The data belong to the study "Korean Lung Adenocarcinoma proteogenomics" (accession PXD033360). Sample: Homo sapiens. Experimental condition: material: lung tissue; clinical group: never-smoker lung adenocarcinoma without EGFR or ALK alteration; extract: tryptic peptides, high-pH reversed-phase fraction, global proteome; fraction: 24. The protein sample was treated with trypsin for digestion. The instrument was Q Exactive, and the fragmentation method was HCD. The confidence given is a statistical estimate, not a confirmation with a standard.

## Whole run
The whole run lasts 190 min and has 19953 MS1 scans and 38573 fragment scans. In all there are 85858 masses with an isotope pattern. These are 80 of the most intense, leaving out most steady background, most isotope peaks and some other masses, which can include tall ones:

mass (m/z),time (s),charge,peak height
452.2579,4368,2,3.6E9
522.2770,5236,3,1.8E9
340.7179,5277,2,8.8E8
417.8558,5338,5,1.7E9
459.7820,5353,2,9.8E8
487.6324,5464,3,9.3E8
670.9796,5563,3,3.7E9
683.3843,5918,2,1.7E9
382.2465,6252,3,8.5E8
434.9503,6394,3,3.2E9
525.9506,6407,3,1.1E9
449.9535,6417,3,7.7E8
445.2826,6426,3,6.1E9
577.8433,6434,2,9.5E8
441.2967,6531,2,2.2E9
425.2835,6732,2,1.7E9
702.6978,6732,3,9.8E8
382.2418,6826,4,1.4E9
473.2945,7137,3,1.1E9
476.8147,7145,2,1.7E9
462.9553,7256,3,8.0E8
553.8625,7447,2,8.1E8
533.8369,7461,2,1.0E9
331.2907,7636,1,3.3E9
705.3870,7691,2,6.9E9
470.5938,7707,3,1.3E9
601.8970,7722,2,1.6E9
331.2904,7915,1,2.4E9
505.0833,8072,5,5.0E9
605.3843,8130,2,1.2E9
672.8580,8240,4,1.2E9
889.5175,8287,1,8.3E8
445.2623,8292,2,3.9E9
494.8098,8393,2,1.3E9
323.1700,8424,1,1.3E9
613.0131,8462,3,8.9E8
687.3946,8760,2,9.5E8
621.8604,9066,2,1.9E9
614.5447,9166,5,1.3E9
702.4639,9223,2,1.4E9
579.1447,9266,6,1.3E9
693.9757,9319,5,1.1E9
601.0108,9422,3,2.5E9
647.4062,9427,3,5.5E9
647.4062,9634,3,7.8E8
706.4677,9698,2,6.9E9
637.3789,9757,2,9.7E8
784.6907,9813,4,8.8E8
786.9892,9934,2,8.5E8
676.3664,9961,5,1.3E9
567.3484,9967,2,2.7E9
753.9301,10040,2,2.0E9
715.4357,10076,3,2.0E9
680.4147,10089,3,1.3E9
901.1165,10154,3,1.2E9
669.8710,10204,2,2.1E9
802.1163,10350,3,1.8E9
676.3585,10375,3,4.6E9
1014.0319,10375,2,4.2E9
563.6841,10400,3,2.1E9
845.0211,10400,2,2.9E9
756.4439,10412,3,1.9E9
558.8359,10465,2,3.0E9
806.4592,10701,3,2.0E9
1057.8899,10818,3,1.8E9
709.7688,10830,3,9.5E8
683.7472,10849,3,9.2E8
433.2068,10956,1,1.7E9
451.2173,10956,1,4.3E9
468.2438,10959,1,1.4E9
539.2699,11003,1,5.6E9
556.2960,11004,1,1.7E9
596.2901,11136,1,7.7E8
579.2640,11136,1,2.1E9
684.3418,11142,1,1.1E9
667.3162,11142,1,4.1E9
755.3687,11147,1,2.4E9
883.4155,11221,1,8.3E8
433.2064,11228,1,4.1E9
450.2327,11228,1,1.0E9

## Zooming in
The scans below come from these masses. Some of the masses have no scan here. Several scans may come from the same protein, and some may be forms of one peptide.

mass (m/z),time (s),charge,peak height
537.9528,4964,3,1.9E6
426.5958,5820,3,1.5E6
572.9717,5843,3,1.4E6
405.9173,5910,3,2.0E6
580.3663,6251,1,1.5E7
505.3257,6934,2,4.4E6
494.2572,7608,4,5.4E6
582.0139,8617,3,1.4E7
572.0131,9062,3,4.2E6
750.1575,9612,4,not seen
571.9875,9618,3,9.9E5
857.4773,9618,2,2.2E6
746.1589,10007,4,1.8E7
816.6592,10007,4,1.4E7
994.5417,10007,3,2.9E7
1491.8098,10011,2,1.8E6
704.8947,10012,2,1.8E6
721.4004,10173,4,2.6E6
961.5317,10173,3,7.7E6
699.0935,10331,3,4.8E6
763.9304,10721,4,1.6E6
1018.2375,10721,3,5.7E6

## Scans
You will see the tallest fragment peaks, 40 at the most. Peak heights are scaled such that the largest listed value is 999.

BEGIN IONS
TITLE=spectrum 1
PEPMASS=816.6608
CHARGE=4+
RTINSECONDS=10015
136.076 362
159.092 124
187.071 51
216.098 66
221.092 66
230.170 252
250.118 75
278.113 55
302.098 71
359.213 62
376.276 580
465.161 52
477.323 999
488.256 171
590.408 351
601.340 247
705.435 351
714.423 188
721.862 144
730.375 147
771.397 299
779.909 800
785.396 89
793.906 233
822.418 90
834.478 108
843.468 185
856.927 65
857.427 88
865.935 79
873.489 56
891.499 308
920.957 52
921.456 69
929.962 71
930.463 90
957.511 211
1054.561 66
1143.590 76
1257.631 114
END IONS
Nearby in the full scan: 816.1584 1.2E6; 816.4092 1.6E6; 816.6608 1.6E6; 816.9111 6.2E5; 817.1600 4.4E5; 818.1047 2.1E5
Ion assignments: 376.276 is y1 +K[TMT6plex] | 477.323 is y2 +T | 590.408 is y3 +L | 705.435 is y4 +D | 834.478 is y5 +E | 891.499 is y6 +G | 1054.561 is y7 +Y | 359.213 is b1 +[TMT6plex]-E | 488.256 is b2 +E | 601.340 is b3 +I | 714.423 is b4 +L | 843.468 is b5 +E | 957.511 is b6 +N | 1143.590 is b7 +W | 1257.631 is b8 +N | 873.489 is y6-H2O | 921.456 is y15-NH3^2+ | 187.071 is int. GE | 216.098 is int. SQ | 221.092 is int. YG | 250.118 is int. NY-CO | 278.113 is int. NY | 302.098 is int. GED | 465.161 is int. YGED | 136.076 is imm Y | 159.092 is imm W | 230.170 is tag ion
Leading candidate: [TMT6plex]-EEILENWNM[Oxidation]FVGSQATNYGEDLTK[TMT6plex] selected as M+1 (moderate) / [TMT6plex]-EEILENWNM[Oxidation]FVGSQATN[Deamidated]YGEDLTK[TMT6plex] (very weak)
A deamidated peptide is hard to tell from a heavier isotope of the unmodified one.

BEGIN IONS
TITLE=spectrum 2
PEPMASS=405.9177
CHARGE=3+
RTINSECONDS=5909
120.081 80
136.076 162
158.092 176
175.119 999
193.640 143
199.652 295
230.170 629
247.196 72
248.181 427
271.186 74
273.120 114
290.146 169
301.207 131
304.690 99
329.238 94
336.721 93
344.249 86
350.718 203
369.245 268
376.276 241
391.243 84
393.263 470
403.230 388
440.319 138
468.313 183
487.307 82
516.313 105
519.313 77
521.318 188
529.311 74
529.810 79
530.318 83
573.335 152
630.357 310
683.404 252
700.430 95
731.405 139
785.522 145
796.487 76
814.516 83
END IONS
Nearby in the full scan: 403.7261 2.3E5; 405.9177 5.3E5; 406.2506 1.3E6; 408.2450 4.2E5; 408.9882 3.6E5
Ion assignments: 175.119 is y1 +R | 290.146 is y2 +D | 403.230 is y3 +L | 516.313 is y4 +L | 573.335 is y5 +G | 630.357 is y6 +G | 731.405 is y7 +T | 193.640 is b1^2+ +[TMT6plex]-R | 700.430 is b5 | 350.718 is b5^2+ | 521.318 is b8^2+ +LLD | 158.092 is y1-NH3 | 273.120 is y2-NH3 | 468.313 is b2-NH3 | 683.404 is b5-NH3 | 796.487 is b6-NH3 | 230.170 is tag ion
Leading candidate: [TMT6plex]-RVTGGLLDR (very strong)

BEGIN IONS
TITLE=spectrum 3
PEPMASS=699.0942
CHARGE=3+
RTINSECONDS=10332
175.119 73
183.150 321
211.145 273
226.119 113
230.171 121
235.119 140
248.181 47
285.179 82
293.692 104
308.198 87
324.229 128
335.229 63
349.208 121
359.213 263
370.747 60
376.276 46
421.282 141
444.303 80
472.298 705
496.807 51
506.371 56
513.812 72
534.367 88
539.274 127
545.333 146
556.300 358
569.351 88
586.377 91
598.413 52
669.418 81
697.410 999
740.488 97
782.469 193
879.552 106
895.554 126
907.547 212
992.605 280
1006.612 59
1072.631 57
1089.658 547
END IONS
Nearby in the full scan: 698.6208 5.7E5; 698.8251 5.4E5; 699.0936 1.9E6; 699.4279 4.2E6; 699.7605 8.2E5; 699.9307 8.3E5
Ion assignments: 175.119 is y1 +R | 556.300 is y4 +PHF | 782.469 is y6 +LL | 895.554 is y7 +L | 992.605 is y8 +P | 496.807 is y8^2+ | 1089.658 is y9 +P | 545.333 is y9^2+ | 359.213 is b1 +[TMT6plex]-E | 472.298 is b2 +L | 569.351 is b3 +P | 697.410 is b4 +Q | 907.547 is b6 +PL | 1006.612 is b7 +V | 539.274 is y4-NH3 | 1072.631 is y9-NH3 | 444.303 is a2 | 669.418 is a4 | 879.552 is a6 | 183.150 is int. LP-CO | 211.145 is int. LP | 226.119 is int. PQ | 235.119 is int. PH | 308.198 is int. PPL | 324.229 is int. PLL | 421.282 is int. PPLL | 534.367 is int. PPLLL | 230.171 is tag ion
Leading candidate: [TMT6plex]-ELPQPLVPPLLLPHFR (very strong)

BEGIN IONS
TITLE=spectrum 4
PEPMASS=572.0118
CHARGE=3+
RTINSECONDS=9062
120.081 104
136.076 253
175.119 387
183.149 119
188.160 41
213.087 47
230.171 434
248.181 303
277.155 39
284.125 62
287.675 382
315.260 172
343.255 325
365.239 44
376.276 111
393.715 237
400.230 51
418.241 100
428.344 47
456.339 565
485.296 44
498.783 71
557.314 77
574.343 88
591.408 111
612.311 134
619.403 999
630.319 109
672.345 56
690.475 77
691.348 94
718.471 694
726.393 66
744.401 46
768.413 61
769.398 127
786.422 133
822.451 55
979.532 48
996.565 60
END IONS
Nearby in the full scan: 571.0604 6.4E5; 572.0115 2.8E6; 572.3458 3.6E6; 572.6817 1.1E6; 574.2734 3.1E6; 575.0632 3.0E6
Ion assignments: 175.119 is y1 +R | 574.343 is y5 | 287.675 is y5^2+ | 786.422 is y7 +PD | 393.715 is y7^2+ | 996.565 is y9 +PL | 498.783 is y9^2+ | 343.255 is b1 +[TMT6plex]-I | 456.339 is b2 +I | 619.403 is b3 +Y | 718.471 is b4 +V | 485.296 is y4-H2O | 557.314 is y5-NH3 | 672.345 is y6-NH3 | 768.413 is y7-H2O | 769.398 is y7-NH3 | 979.532 is y9-NH3 | 315.260 is a1 | 428.344 is a2 | 591.408 is a3 | 690.475 is a4 | 213.087 is int. PD | 277.155 is int. IY | 284.125 is int. PDA | 400.230 is int. AATR | 612.311 is int. PDAATR | 136.076 is imm Y | 230.171 is tag ion
Leading candidate: [TMT6plex]-IIYVPLPDAATRR (very strong)

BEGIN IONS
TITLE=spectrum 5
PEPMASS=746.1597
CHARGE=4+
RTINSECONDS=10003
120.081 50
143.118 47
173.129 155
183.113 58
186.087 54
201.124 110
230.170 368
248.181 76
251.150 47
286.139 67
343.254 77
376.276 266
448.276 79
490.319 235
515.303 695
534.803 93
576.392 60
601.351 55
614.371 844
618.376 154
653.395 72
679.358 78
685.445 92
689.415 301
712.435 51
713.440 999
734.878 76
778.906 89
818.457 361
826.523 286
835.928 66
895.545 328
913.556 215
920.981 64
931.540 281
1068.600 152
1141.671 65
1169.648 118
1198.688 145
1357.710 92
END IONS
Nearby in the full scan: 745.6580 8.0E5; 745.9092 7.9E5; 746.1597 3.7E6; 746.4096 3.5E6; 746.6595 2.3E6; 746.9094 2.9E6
Ion assignments: 376.276 is y1 +K[TMT6plex] | 490.319 is y2 +N | 618.376 is y3 +Q | 689.415 is y4 +A | 818.457 is y5 +E | 931.540 is y6 +L | 1068.600 is y7 +H | 534.803 is y7^2+ | 1169.648 is y8 +T | 1357.710 is y10 +GM | 679.358 is y10^2+ | 778.906 is y12^2+ +AQ | 835.928 is y13^2+ +N | 920.981 is y15^2+ +GI | 343.254 is b1 +[TMT6plex]-I | 515.303 is b3 +GD | 614.371 is b4 +V | 713.440 is b5 +V | 826.523 is b6 +L | 913.556 is b7 +S | 1141.671 is b9 +ID | 1198.688 is b10 +G | 601.351 is y3-NH3 | 734.878 is y11-NH3^2+ | 895.545 is b7-H2O | 685.445 is a5 | 173.129 is int. LS-CO | 183.113 is int. LS-H2O | 186.087 is int. NA | 201.124 is int. LS | 251.150 is int. HL | 286.139 is int. IDG | 230.170 is tag ion
Leading candidate: [TMT6plex]-IGDVVLSIDGINAQGMTHLEAQNK[TMT6plex] (very strong)

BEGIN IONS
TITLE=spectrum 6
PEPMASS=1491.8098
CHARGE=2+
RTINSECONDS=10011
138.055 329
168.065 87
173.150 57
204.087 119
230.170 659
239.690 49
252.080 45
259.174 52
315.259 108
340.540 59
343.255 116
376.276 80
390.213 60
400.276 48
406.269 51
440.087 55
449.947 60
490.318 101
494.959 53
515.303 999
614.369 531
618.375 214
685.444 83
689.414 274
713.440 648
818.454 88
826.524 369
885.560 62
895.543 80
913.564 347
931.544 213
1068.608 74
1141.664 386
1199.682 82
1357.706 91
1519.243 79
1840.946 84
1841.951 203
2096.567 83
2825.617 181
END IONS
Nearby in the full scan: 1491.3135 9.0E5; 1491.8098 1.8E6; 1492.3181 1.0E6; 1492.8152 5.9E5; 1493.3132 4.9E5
Ion assignments: 376.276 is y1 +K[TMT6plex] | 490.318 is y2 +N | 618.375 is y3 +Q | 689.414 is y4 +A | 818.454 is y5 +E | 931.544 is y6 +L | 1068.608 is y7 +H | 1357.706 is y10 +GMT | 1840.946 is y15 | 343.255 is b1 +[TMT6plex]-I | 400.276 is b2 +G | 515.303 is b3 +D | 614.369 is b4 +V | 713.440 is b5 +V | 826.524 is b6 +L | 913.564 is b7 +S | 1141.664 is b9 +ID | 895.543 is b7-H2O | 315.259 is a1 | 685.444 is a5 | 885.560 is a7 | 230.170 is tag ion | 1841.951 is y15 13C
Leading candidate: [TMT6plex]-IGDVVLSIDGINAQGMTHLEAQNK[TMT6plex] selected as M+1 (strong)

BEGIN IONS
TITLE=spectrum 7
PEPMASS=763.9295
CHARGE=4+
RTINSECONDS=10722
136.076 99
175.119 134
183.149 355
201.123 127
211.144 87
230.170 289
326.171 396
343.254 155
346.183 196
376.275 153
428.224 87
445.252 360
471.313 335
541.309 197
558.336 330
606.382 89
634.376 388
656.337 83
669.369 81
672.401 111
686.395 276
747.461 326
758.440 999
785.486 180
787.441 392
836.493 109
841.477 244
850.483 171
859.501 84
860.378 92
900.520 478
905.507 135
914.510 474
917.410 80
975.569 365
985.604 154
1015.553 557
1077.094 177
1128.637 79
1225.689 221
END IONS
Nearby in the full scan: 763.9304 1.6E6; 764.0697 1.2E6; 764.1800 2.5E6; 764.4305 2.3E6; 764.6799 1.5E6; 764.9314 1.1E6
Ion assignments: 175.119 is y1 +R | 346.183 is y3 +NG | 445.252 is y4 +V | 558.336 is y5 +L | 686.395 is y6 +Q | 787.441 is y7 +T | 900.520 is y8 +L | 1015.553 is y9 +D | 1128.637 is y10 +I | 1225.689 is y11 +P | 343.254 is b1 +[TMT6plex]-L | 471.313 is b2 +Q | 634.376 is b3 +Y | 747.461 is b4 +L | 975.569 is b6 +ID | 758.440 is b11^2+ | 850.483 is b13^2+ +PS | 914.510 is b14^2+ +Q | 1077.094 is b17^2+ +PID | 428.224 is y4-NH3 | 541.309 is y5-NH3 | 669.369 is y6-NH3 | 841.477 is b13-H2O^2+ | 905.507 is b14-H2O^2+ | 606.382 is a3 | 183.149 is int. PI-CO | 211.144 is int. PI | 326.171 is int. PID | 136.076 is imm Y | 230.170 is tag ion
Leading candidate: [TMT6plex]-LQYLIDLGRVDPSQPIDLTQLVNGR (very strong)

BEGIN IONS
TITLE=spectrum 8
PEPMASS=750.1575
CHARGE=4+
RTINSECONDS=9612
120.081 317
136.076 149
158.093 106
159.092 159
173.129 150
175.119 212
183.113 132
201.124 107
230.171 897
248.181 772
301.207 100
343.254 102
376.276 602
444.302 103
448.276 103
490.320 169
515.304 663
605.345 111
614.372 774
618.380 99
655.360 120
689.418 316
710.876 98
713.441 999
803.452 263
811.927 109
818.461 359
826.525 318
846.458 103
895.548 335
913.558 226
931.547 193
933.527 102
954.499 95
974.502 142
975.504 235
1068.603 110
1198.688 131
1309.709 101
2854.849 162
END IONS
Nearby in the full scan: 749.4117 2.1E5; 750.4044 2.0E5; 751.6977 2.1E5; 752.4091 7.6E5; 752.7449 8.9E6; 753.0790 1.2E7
Against scan 5, this peptide measures about 15.99 Da heavier. The peaks in common include that scan's b10, y1, y2, y3, y4, y5, y6 and y7.
Ion assignments: 376.276 is y1 +K[TMT6plex] | 490.320 is y2 +N | 618.380 is y3 +Q | 689.418 is y4 +A | 818.461 is y5 +E | 931.547 is y6 +L | 1068.603 is y7 +H | 343.254 is b1 +[TMT6plex]-I | 515.304 is b3 +GD | 614.372 is b4 +V | 713.441 is b5 +V | 826.525 is b6 +L | 913.558 is b7 +S | 1198.688 is b10 +IDG | 1309.709 is y10-CH4SO | 895.548 is b7-H2O | 173.129 is int. LS-CO | 183.113 is int. LS-H2O | 201.124 is int. LS | 230.171 is tag ion
Leading candidate: [TMT6plex]-IGDVVLSIDGINAQGM[Oxidation]THLEAQNK[TMT6plex] (very strong)

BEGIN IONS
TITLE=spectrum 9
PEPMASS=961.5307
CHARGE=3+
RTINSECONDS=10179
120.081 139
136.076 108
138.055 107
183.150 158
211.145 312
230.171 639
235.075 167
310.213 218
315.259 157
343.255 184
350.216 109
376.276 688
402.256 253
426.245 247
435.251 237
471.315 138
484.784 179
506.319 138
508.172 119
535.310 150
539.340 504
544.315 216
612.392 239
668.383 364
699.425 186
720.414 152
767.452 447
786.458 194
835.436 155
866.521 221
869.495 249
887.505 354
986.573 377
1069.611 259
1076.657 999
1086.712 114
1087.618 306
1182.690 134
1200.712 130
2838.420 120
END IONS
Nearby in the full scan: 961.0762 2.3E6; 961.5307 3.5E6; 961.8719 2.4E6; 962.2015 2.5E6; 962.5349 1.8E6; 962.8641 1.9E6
Ion assignments: 376.276 is y1 +K[TMT6plex] | 539.340 is y2 +Y | 668.383 is y3 +E | 767.452 is y4 +V | 866.521 is y5 +V | 1076.657 is y7 +PL | 402.256 is b2 +[TMT6plex]-AT | 612.392 is b4 +PL | 699.425 is b5 +S | 786.458 is b6 +S | 887.505 is b7 +T | 986.573 is b8 +V | 1087.618 is b9 +T | 1200.712 is b10 +L | 869.495 is b7-H2O | 1069.611 is b9-H2O | 1182.690 is b10-H2O | 471.315 is a3 | 183.150 is int. PL-CO | 211.145 is int. PL | 235.075 is int. SM[Oxidation] | 310.213 is int. VPL | 136.076 is imm Y | 230.171 is tag ion
Leading candidate: [TMT6plex]-ATPLSSTVTLSM[Oxidation]SADVPLVVEYK[TMT6plex] (very strong)

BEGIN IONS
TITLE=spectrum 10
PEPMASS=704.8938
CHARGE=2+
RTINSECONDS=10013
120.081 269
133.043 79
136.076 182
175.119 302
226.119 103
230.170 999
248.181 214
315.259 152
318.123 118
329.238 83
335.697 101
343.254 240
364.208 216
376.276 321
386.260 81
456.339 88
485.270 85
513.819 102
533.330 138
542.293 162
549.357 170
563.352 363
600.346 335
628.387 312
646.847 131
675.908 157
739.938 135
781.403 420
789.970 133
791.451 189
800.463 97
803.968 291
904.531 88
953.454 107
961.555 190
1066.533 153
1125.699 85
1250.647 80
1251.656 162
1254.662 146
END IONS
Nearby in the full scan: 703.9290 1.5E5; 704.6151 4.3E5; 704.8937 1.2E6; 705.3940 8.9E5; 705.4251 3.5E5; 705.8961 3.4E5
Ion assignments: 175.119 is y1 +R | 781.403 is y6 | 953.454 is y8 +GD | 1066.533 is y9 +L | 343.254 is b1 +[TMT6plex]-L | 456.339 is b2 +L | 628.387 is b4 +GD | 791.451 is b5 +Y | 904.531 is b6 +L | 961.555 is b7 +G | 318.123 is y2-NH3 | 315.259 is a1 | 133.043 is imm C(cam) | 136.076 is imm Y | 230.170 is tag ion
Leading candidate: [TMT6plex]-LLGDYLGLC[Carbamidomethyl]R (very strong)

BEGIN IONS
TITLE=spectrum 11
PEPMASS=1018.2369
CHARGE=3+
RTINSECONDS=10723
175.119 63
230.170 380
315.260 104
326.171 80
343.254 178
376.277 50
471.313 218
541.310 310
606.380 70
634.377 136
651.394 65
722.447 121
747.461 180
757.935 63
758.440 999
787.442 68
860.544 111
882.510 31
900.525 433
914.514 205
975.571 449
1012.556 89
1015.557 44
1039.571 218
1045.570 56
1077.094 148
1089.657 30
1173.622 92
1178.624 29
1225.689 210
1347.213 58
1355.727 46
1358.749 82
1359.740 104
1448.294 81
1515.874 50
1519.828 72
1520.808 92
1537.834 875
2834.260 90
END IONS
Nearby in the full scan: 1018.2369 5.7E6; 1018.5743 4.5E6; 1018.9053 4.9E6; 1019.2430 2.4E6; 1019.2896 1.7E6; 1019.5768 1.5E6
Same neutral mass as scan 7, at another charge and at about the same time. Recurring here: that scan's b11^2+, b14^2+, b17^2+, y1, y7, y8, y9 and y11.
Ion assignments: 175.119 is y1 +R | 787.442 is y7 | 900.525 is y8 +L | 1015.557 is y9 +D | 1225.689 is y11 +PI | 1537.834 is y14 +PSQ | 1039.571 is y19^2+ | 1355.727 is y24^2+ | 343.254 is b1 +[TMT6plex]-L | 471.313 is b2 +Q | 634.377 is b3 +Y | 747.461 is b4 +L | 860.544 is b5 +I | 975.571 is b6 +D | 651.394 is b9^2+ +LGR | 1515.874 is b11 +VD | 758.440 is b11^2+ | 914.514 is b14^2+ +PSQ | 1077.094 is b17^2+ +PID | 541.310 is y5-NH3 | 882.510 is y8-H2O | 1519.828 is y14-H2O | 1520.808 is y14-NH3 | 1347.213 is y24-NH3^2+ | 315.260 is a1 | 606.380 is a3 | 1012.556 is p-NH3^3+ | 326.171 is int. PID | 230.170 is tag ion
Leading candidate: [TMT6plex]-LQYLIDLGRVDPSQPIDLTQLVNGR (very strong)

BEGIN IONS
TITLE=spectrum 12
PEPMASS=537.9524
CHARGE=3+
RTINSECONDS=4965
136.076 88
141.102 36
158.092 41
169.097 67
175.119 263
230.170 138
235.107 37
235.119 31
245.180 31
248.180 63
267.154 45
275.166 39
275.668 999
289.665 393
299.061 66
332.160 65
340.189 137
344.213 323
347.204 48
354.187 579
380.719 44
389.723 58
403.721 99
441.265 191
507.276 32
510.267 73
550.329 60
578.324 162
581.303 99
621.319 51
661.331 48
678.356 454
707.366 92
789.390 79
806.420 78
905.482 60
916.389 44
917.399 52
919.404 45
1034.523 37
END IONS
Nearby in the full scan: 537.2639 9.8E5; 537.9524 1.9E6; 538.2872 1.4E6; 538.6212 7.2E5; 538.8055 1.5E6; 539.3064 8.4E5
Ion assignments: 175.119 is y1 +R | 347.204 is y3 +AT | 510.267 is y4 +Y | 581.303 is y5 +A | 678.356 is y6 +P | 905.482 is y8 +VQ | 1034.523 is y9 +E | 344.213 is b1 +[TMT6plex]-N | 441.265 is b2 +P | 578.324 is b3 +H | 289.665 is b3^2+ | 707.366 is b4 +E | 354.187 is b4^2+ | 403.721 is b5^2+ +V | 158.092 is y1-NH3 | 661.331 is y6-NH3 | 789.390 is y7-NH3 | 507.276 is b7-H2O^2+ | 550.329 is a3 | 806.420 is p^2+ | 141.102 is int. PA-CO | 169.097 is int. PA | 235.107 is int. AY | 235.119 is int. PH | 332.160 is int. PAY | 136.076 is imm Y | 230.170 is tag ion
Leading candidate: [TMT6plex]-NPHEVQPAYATR (very strong)

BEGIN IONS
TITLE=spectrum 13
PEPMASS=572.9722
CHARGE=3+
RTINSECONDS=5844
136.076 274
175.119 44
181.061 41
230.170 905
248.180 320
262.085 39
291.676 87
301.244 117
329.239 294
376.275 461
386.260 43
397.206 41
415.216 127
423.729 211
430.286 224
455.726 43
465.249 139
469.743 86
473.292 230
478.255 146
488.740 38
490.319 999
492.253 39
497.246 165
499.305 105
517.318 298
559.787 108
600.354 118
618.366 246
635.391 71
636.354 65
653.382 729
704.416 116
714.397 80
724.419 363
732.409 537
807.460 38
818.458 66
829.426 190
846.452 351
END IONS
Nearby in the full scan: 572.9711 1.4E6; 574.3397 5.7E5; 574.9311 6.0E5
Ion assignments: 376.275 is y1 +K[TMT6plex] | 490.319 is y2 +N | 653.382 is y3 +Y | 724.419 is y4 +A | 329.239 is b1 +[TMT6plex]-V | 430.286 is b2 +T | 517.318 is b3 +S | 618.366 is b4 +T | 732.409 is b5 +N | 846.452 is b6 +N | 473.292 is y2-NH3 | 636.354 is y3-NH3 | 807.460 is y5-CH4SO | 499.305 is b3-H2O | 600.354 is b4-H2O | 714.397 is b5-H2O | 829.426 is b6-NH3 | 301.244 is a1 | 704.416 is a5 | 818.458 is a6 | 262.085 is int. NM[Oxidation] | 136.076 is imm Y | 230.170 is tag ion
Leading candidate: [TMT6plex]-VTSTNNM[Oxidation]AYNK[TMT6plex] (very strong)

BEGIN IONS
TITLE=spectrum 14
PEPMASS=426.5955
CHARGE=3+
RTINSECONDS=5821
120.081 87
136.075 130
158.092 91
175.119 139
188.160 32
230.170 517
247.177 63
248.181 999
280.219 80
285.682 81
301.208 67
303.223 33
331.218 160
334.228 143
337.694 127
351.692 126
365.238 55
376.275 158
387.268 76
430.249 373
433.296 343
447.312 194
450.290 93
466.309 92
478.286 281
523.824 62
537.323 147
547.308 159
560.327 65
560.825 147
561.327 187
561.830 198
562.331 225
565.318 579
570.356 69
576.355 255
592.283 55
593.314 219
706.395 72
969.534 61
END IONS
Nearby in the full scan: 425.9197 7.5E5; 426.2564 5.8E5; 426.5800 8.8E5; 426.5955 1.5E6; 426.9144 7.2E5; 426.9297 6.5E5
Ion assignments: 175.119 is y1 +R | 592.283 is y5 | 387.268 is b3^2+ +[TMT6plex]-K[TMT6plex]VS | 523.824 is b5^2+ +WS | 158.092 is y1-NH3 | 230.170 is tag ion
Leading candidate: [TMT6plex]-K[TMT6plex]VSWSGR (strong)

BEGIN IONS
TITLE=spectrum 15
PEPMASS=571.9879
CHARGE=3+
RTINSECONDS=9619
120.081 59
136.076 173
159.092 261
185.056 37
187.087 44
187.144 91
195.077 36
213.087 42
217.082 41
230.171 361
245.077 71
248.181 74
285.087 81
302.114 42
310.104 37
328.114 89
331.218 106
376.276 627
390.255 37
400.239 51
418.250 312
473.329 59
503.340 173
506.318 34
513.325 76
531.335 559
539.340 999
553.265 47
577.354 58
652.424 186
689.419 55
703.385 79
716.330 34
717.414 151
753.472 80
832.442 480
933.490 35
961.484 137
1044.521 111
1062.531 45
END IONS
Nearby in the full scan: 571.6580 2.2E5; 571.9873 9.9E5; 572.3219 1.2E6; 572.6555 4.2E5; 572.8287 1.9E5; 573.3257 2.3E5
Ion assignments: 376.276 is y1 +K[TMT6plex] | 539.340 is y2 +Y | 652.424 is y3 +L | 753.472 is y4 +T | 331.218 is b1 +[TMT6plex]-T | 418.250 is b2 +S | 531.335 is b3 +I | 717.414 is b4 +W | 832.442 is b5 +D | 961.484 is b6 +E | 1062.531 is b7 +T | 400.239 is b2-H2O | 513.325 is b3-H2O | 1044.521 is b7-H2O | 390.255 is a2 | 503.340 is a3 | 689.419 is a4 | 933.490 is a6 | 217.082 is int. DE-CO | 245.077 is int. DE | 302.114 is int. WD | 136.076 is imm Y | 159.092 is imm W | 230.171 is tag ion
Leading candidate: [TMT6plex]-TSIWDETLYK[TMT6plex] (very strong)

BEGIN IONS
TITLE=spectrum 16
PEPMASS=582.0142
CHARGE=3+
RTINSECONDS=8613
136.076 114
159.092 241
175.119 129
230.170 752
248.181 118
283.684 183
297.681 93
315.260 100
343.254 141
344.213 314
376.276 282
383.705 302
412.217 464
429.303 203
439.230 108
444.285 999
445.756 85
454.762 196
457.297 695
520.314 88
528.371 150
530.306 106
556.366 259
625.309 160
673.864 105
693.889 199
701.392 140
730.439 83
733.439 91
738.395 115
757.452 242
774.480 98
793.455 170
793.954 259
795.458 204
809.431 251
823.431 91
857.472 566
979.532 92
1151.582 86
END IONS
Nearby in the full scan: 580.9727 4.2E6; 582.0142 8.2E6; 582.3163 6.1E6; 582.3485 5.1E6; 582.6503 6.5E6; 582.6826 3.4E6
Ion assignments: 376.276 is y1 +K[TMT6plex] | 774.480 is y5 | 444.285 is y6^2+ +I | 701.392 is y10^2+ | 343.254 is b1 +[TMT6plex]-L | 457.297 is b2 +N | 556.366 is b3 +V | 857.472 is b5 +WD | 757.452 is y5-NH3 | 315.260 is a1 | 429.303 is a2 | 528.371 is a3 | 159.092 is imm W | 230.170 is tag ion
Leading candidate: [TMT6plex]-LNVWDIGGQRK[TMT6plex] (very strong)
Looks chimeric with: [TMT6plex]-NLHGDGIALWYTR, charge 3, m/z 582.32; its peaks: 175.119 is y1 | 439.230 is y3 | 625.309 is y4 | 738.395 is y5 | 809.431 is y6 | 823.431 is b6 | 979.532 is y8 | 1151.582 is y10

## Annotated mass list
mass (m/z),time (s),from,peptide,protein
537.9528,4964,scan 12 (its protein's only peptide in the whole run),[TMT6plex]-NPHEVQPAYATR,EGLN1 (rests on one peptide)
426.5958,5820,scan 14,[TMT6plex]-K[TMT6plex]VSWSGR,CLCN7
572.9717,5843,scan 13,[TMT6plex]-VTSTNNM[Oxidation]AYNK[TMT6plex],PDLIM5
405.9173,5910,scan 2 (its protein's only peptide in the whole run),[TMT6plex]-RVTGGLLDR,ANK3 (rests on one peptide)
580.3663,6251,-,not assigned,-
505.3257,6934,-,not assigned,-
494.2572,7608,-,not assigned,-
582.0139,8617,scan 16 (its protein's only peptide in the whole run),[TMT6plex]-LNVWDIGGQRK[TMT6plex],ARL3 (rests on one peptide)
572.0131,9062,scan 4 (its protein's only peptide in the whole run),[TMT6plex]-IIYVPLPDAATRR,AFG2A (rests on one peptide)
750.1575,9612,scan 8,[TMT6plex]-IGDVVLSIDGINAQGM[Oxidation]THLEAQNK[TMT6plex],PDLIM5
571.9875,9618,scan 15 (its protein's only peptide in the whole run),[TMT6plex]-TSIWDETLYK[TMT6plex],RRAGA (or a close relative) (rests on one peptide)
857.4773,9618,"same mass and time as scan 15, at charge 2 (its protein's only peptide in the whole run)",[TMT6plex]-TSIWDETLYK[TMT6plex],RRAGA (or a close relative) (rests on one peptide)
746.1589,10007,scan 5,[TMT6plex]-IGDVVLSIDGINAQGMTHLEAQNK[TMT6plex],PDLIM5
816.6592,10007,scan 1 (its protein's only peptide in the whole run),[TMT6plex]-EEILENWNM[Oxidation]FVGSQATNYGEDLTK[TMT6plex] selected as M+1 (uncertain),RCN1 (rests on one peptide)
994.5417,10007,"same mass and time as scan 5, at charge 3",[TMT6plex]-IGDVVLSIDGINAQGMTHLEAQNK[TMT6plex],PDLIM5
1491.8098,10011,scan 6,[TMT6plex]-IGDVVLSIDGINAQGMTHLEAQNK[TMT6plex] selected as M+1,PDLIM5
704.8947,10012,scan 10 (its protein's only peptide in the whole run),[TMT6plex]-LLGDYLGLC[Carbamidomethyl]R,PLEKHM1 (rests on one peptide)
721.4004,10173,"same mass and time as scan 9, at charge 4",[TMT6plex]-ATPLSSTVTLSM[Oxidation]SADVPLVVEYK[TMT6plex],PCNA
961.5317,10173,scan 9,[TMT6plex]-ATPLSSTVTLSM[Oxidation]SADVPLVVEYK[TMT6plex],PCNA
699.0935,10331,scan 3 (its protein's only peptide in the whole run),[TMT6plex]-ELPQPLVPPLLLPHFR,ARHGAP9 (rests on one peptide)
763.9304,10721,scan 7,[TMT6plex]-LQYLIDLGRVDPSQPIDLTQLVNGR,MRPL15
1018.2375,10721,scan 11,[TMT6plex]-LQYLIDLGRVDPSQPIDLTQLVNGR,MRPL15

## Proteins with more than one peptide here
- Scans 5, 6, 8 and 13: 2 peptides of PDZ and LIM domain protein 5 (PDLIM5, Q96HC4). These scans cover residues 46-69 and 117-127 of its 596 residues.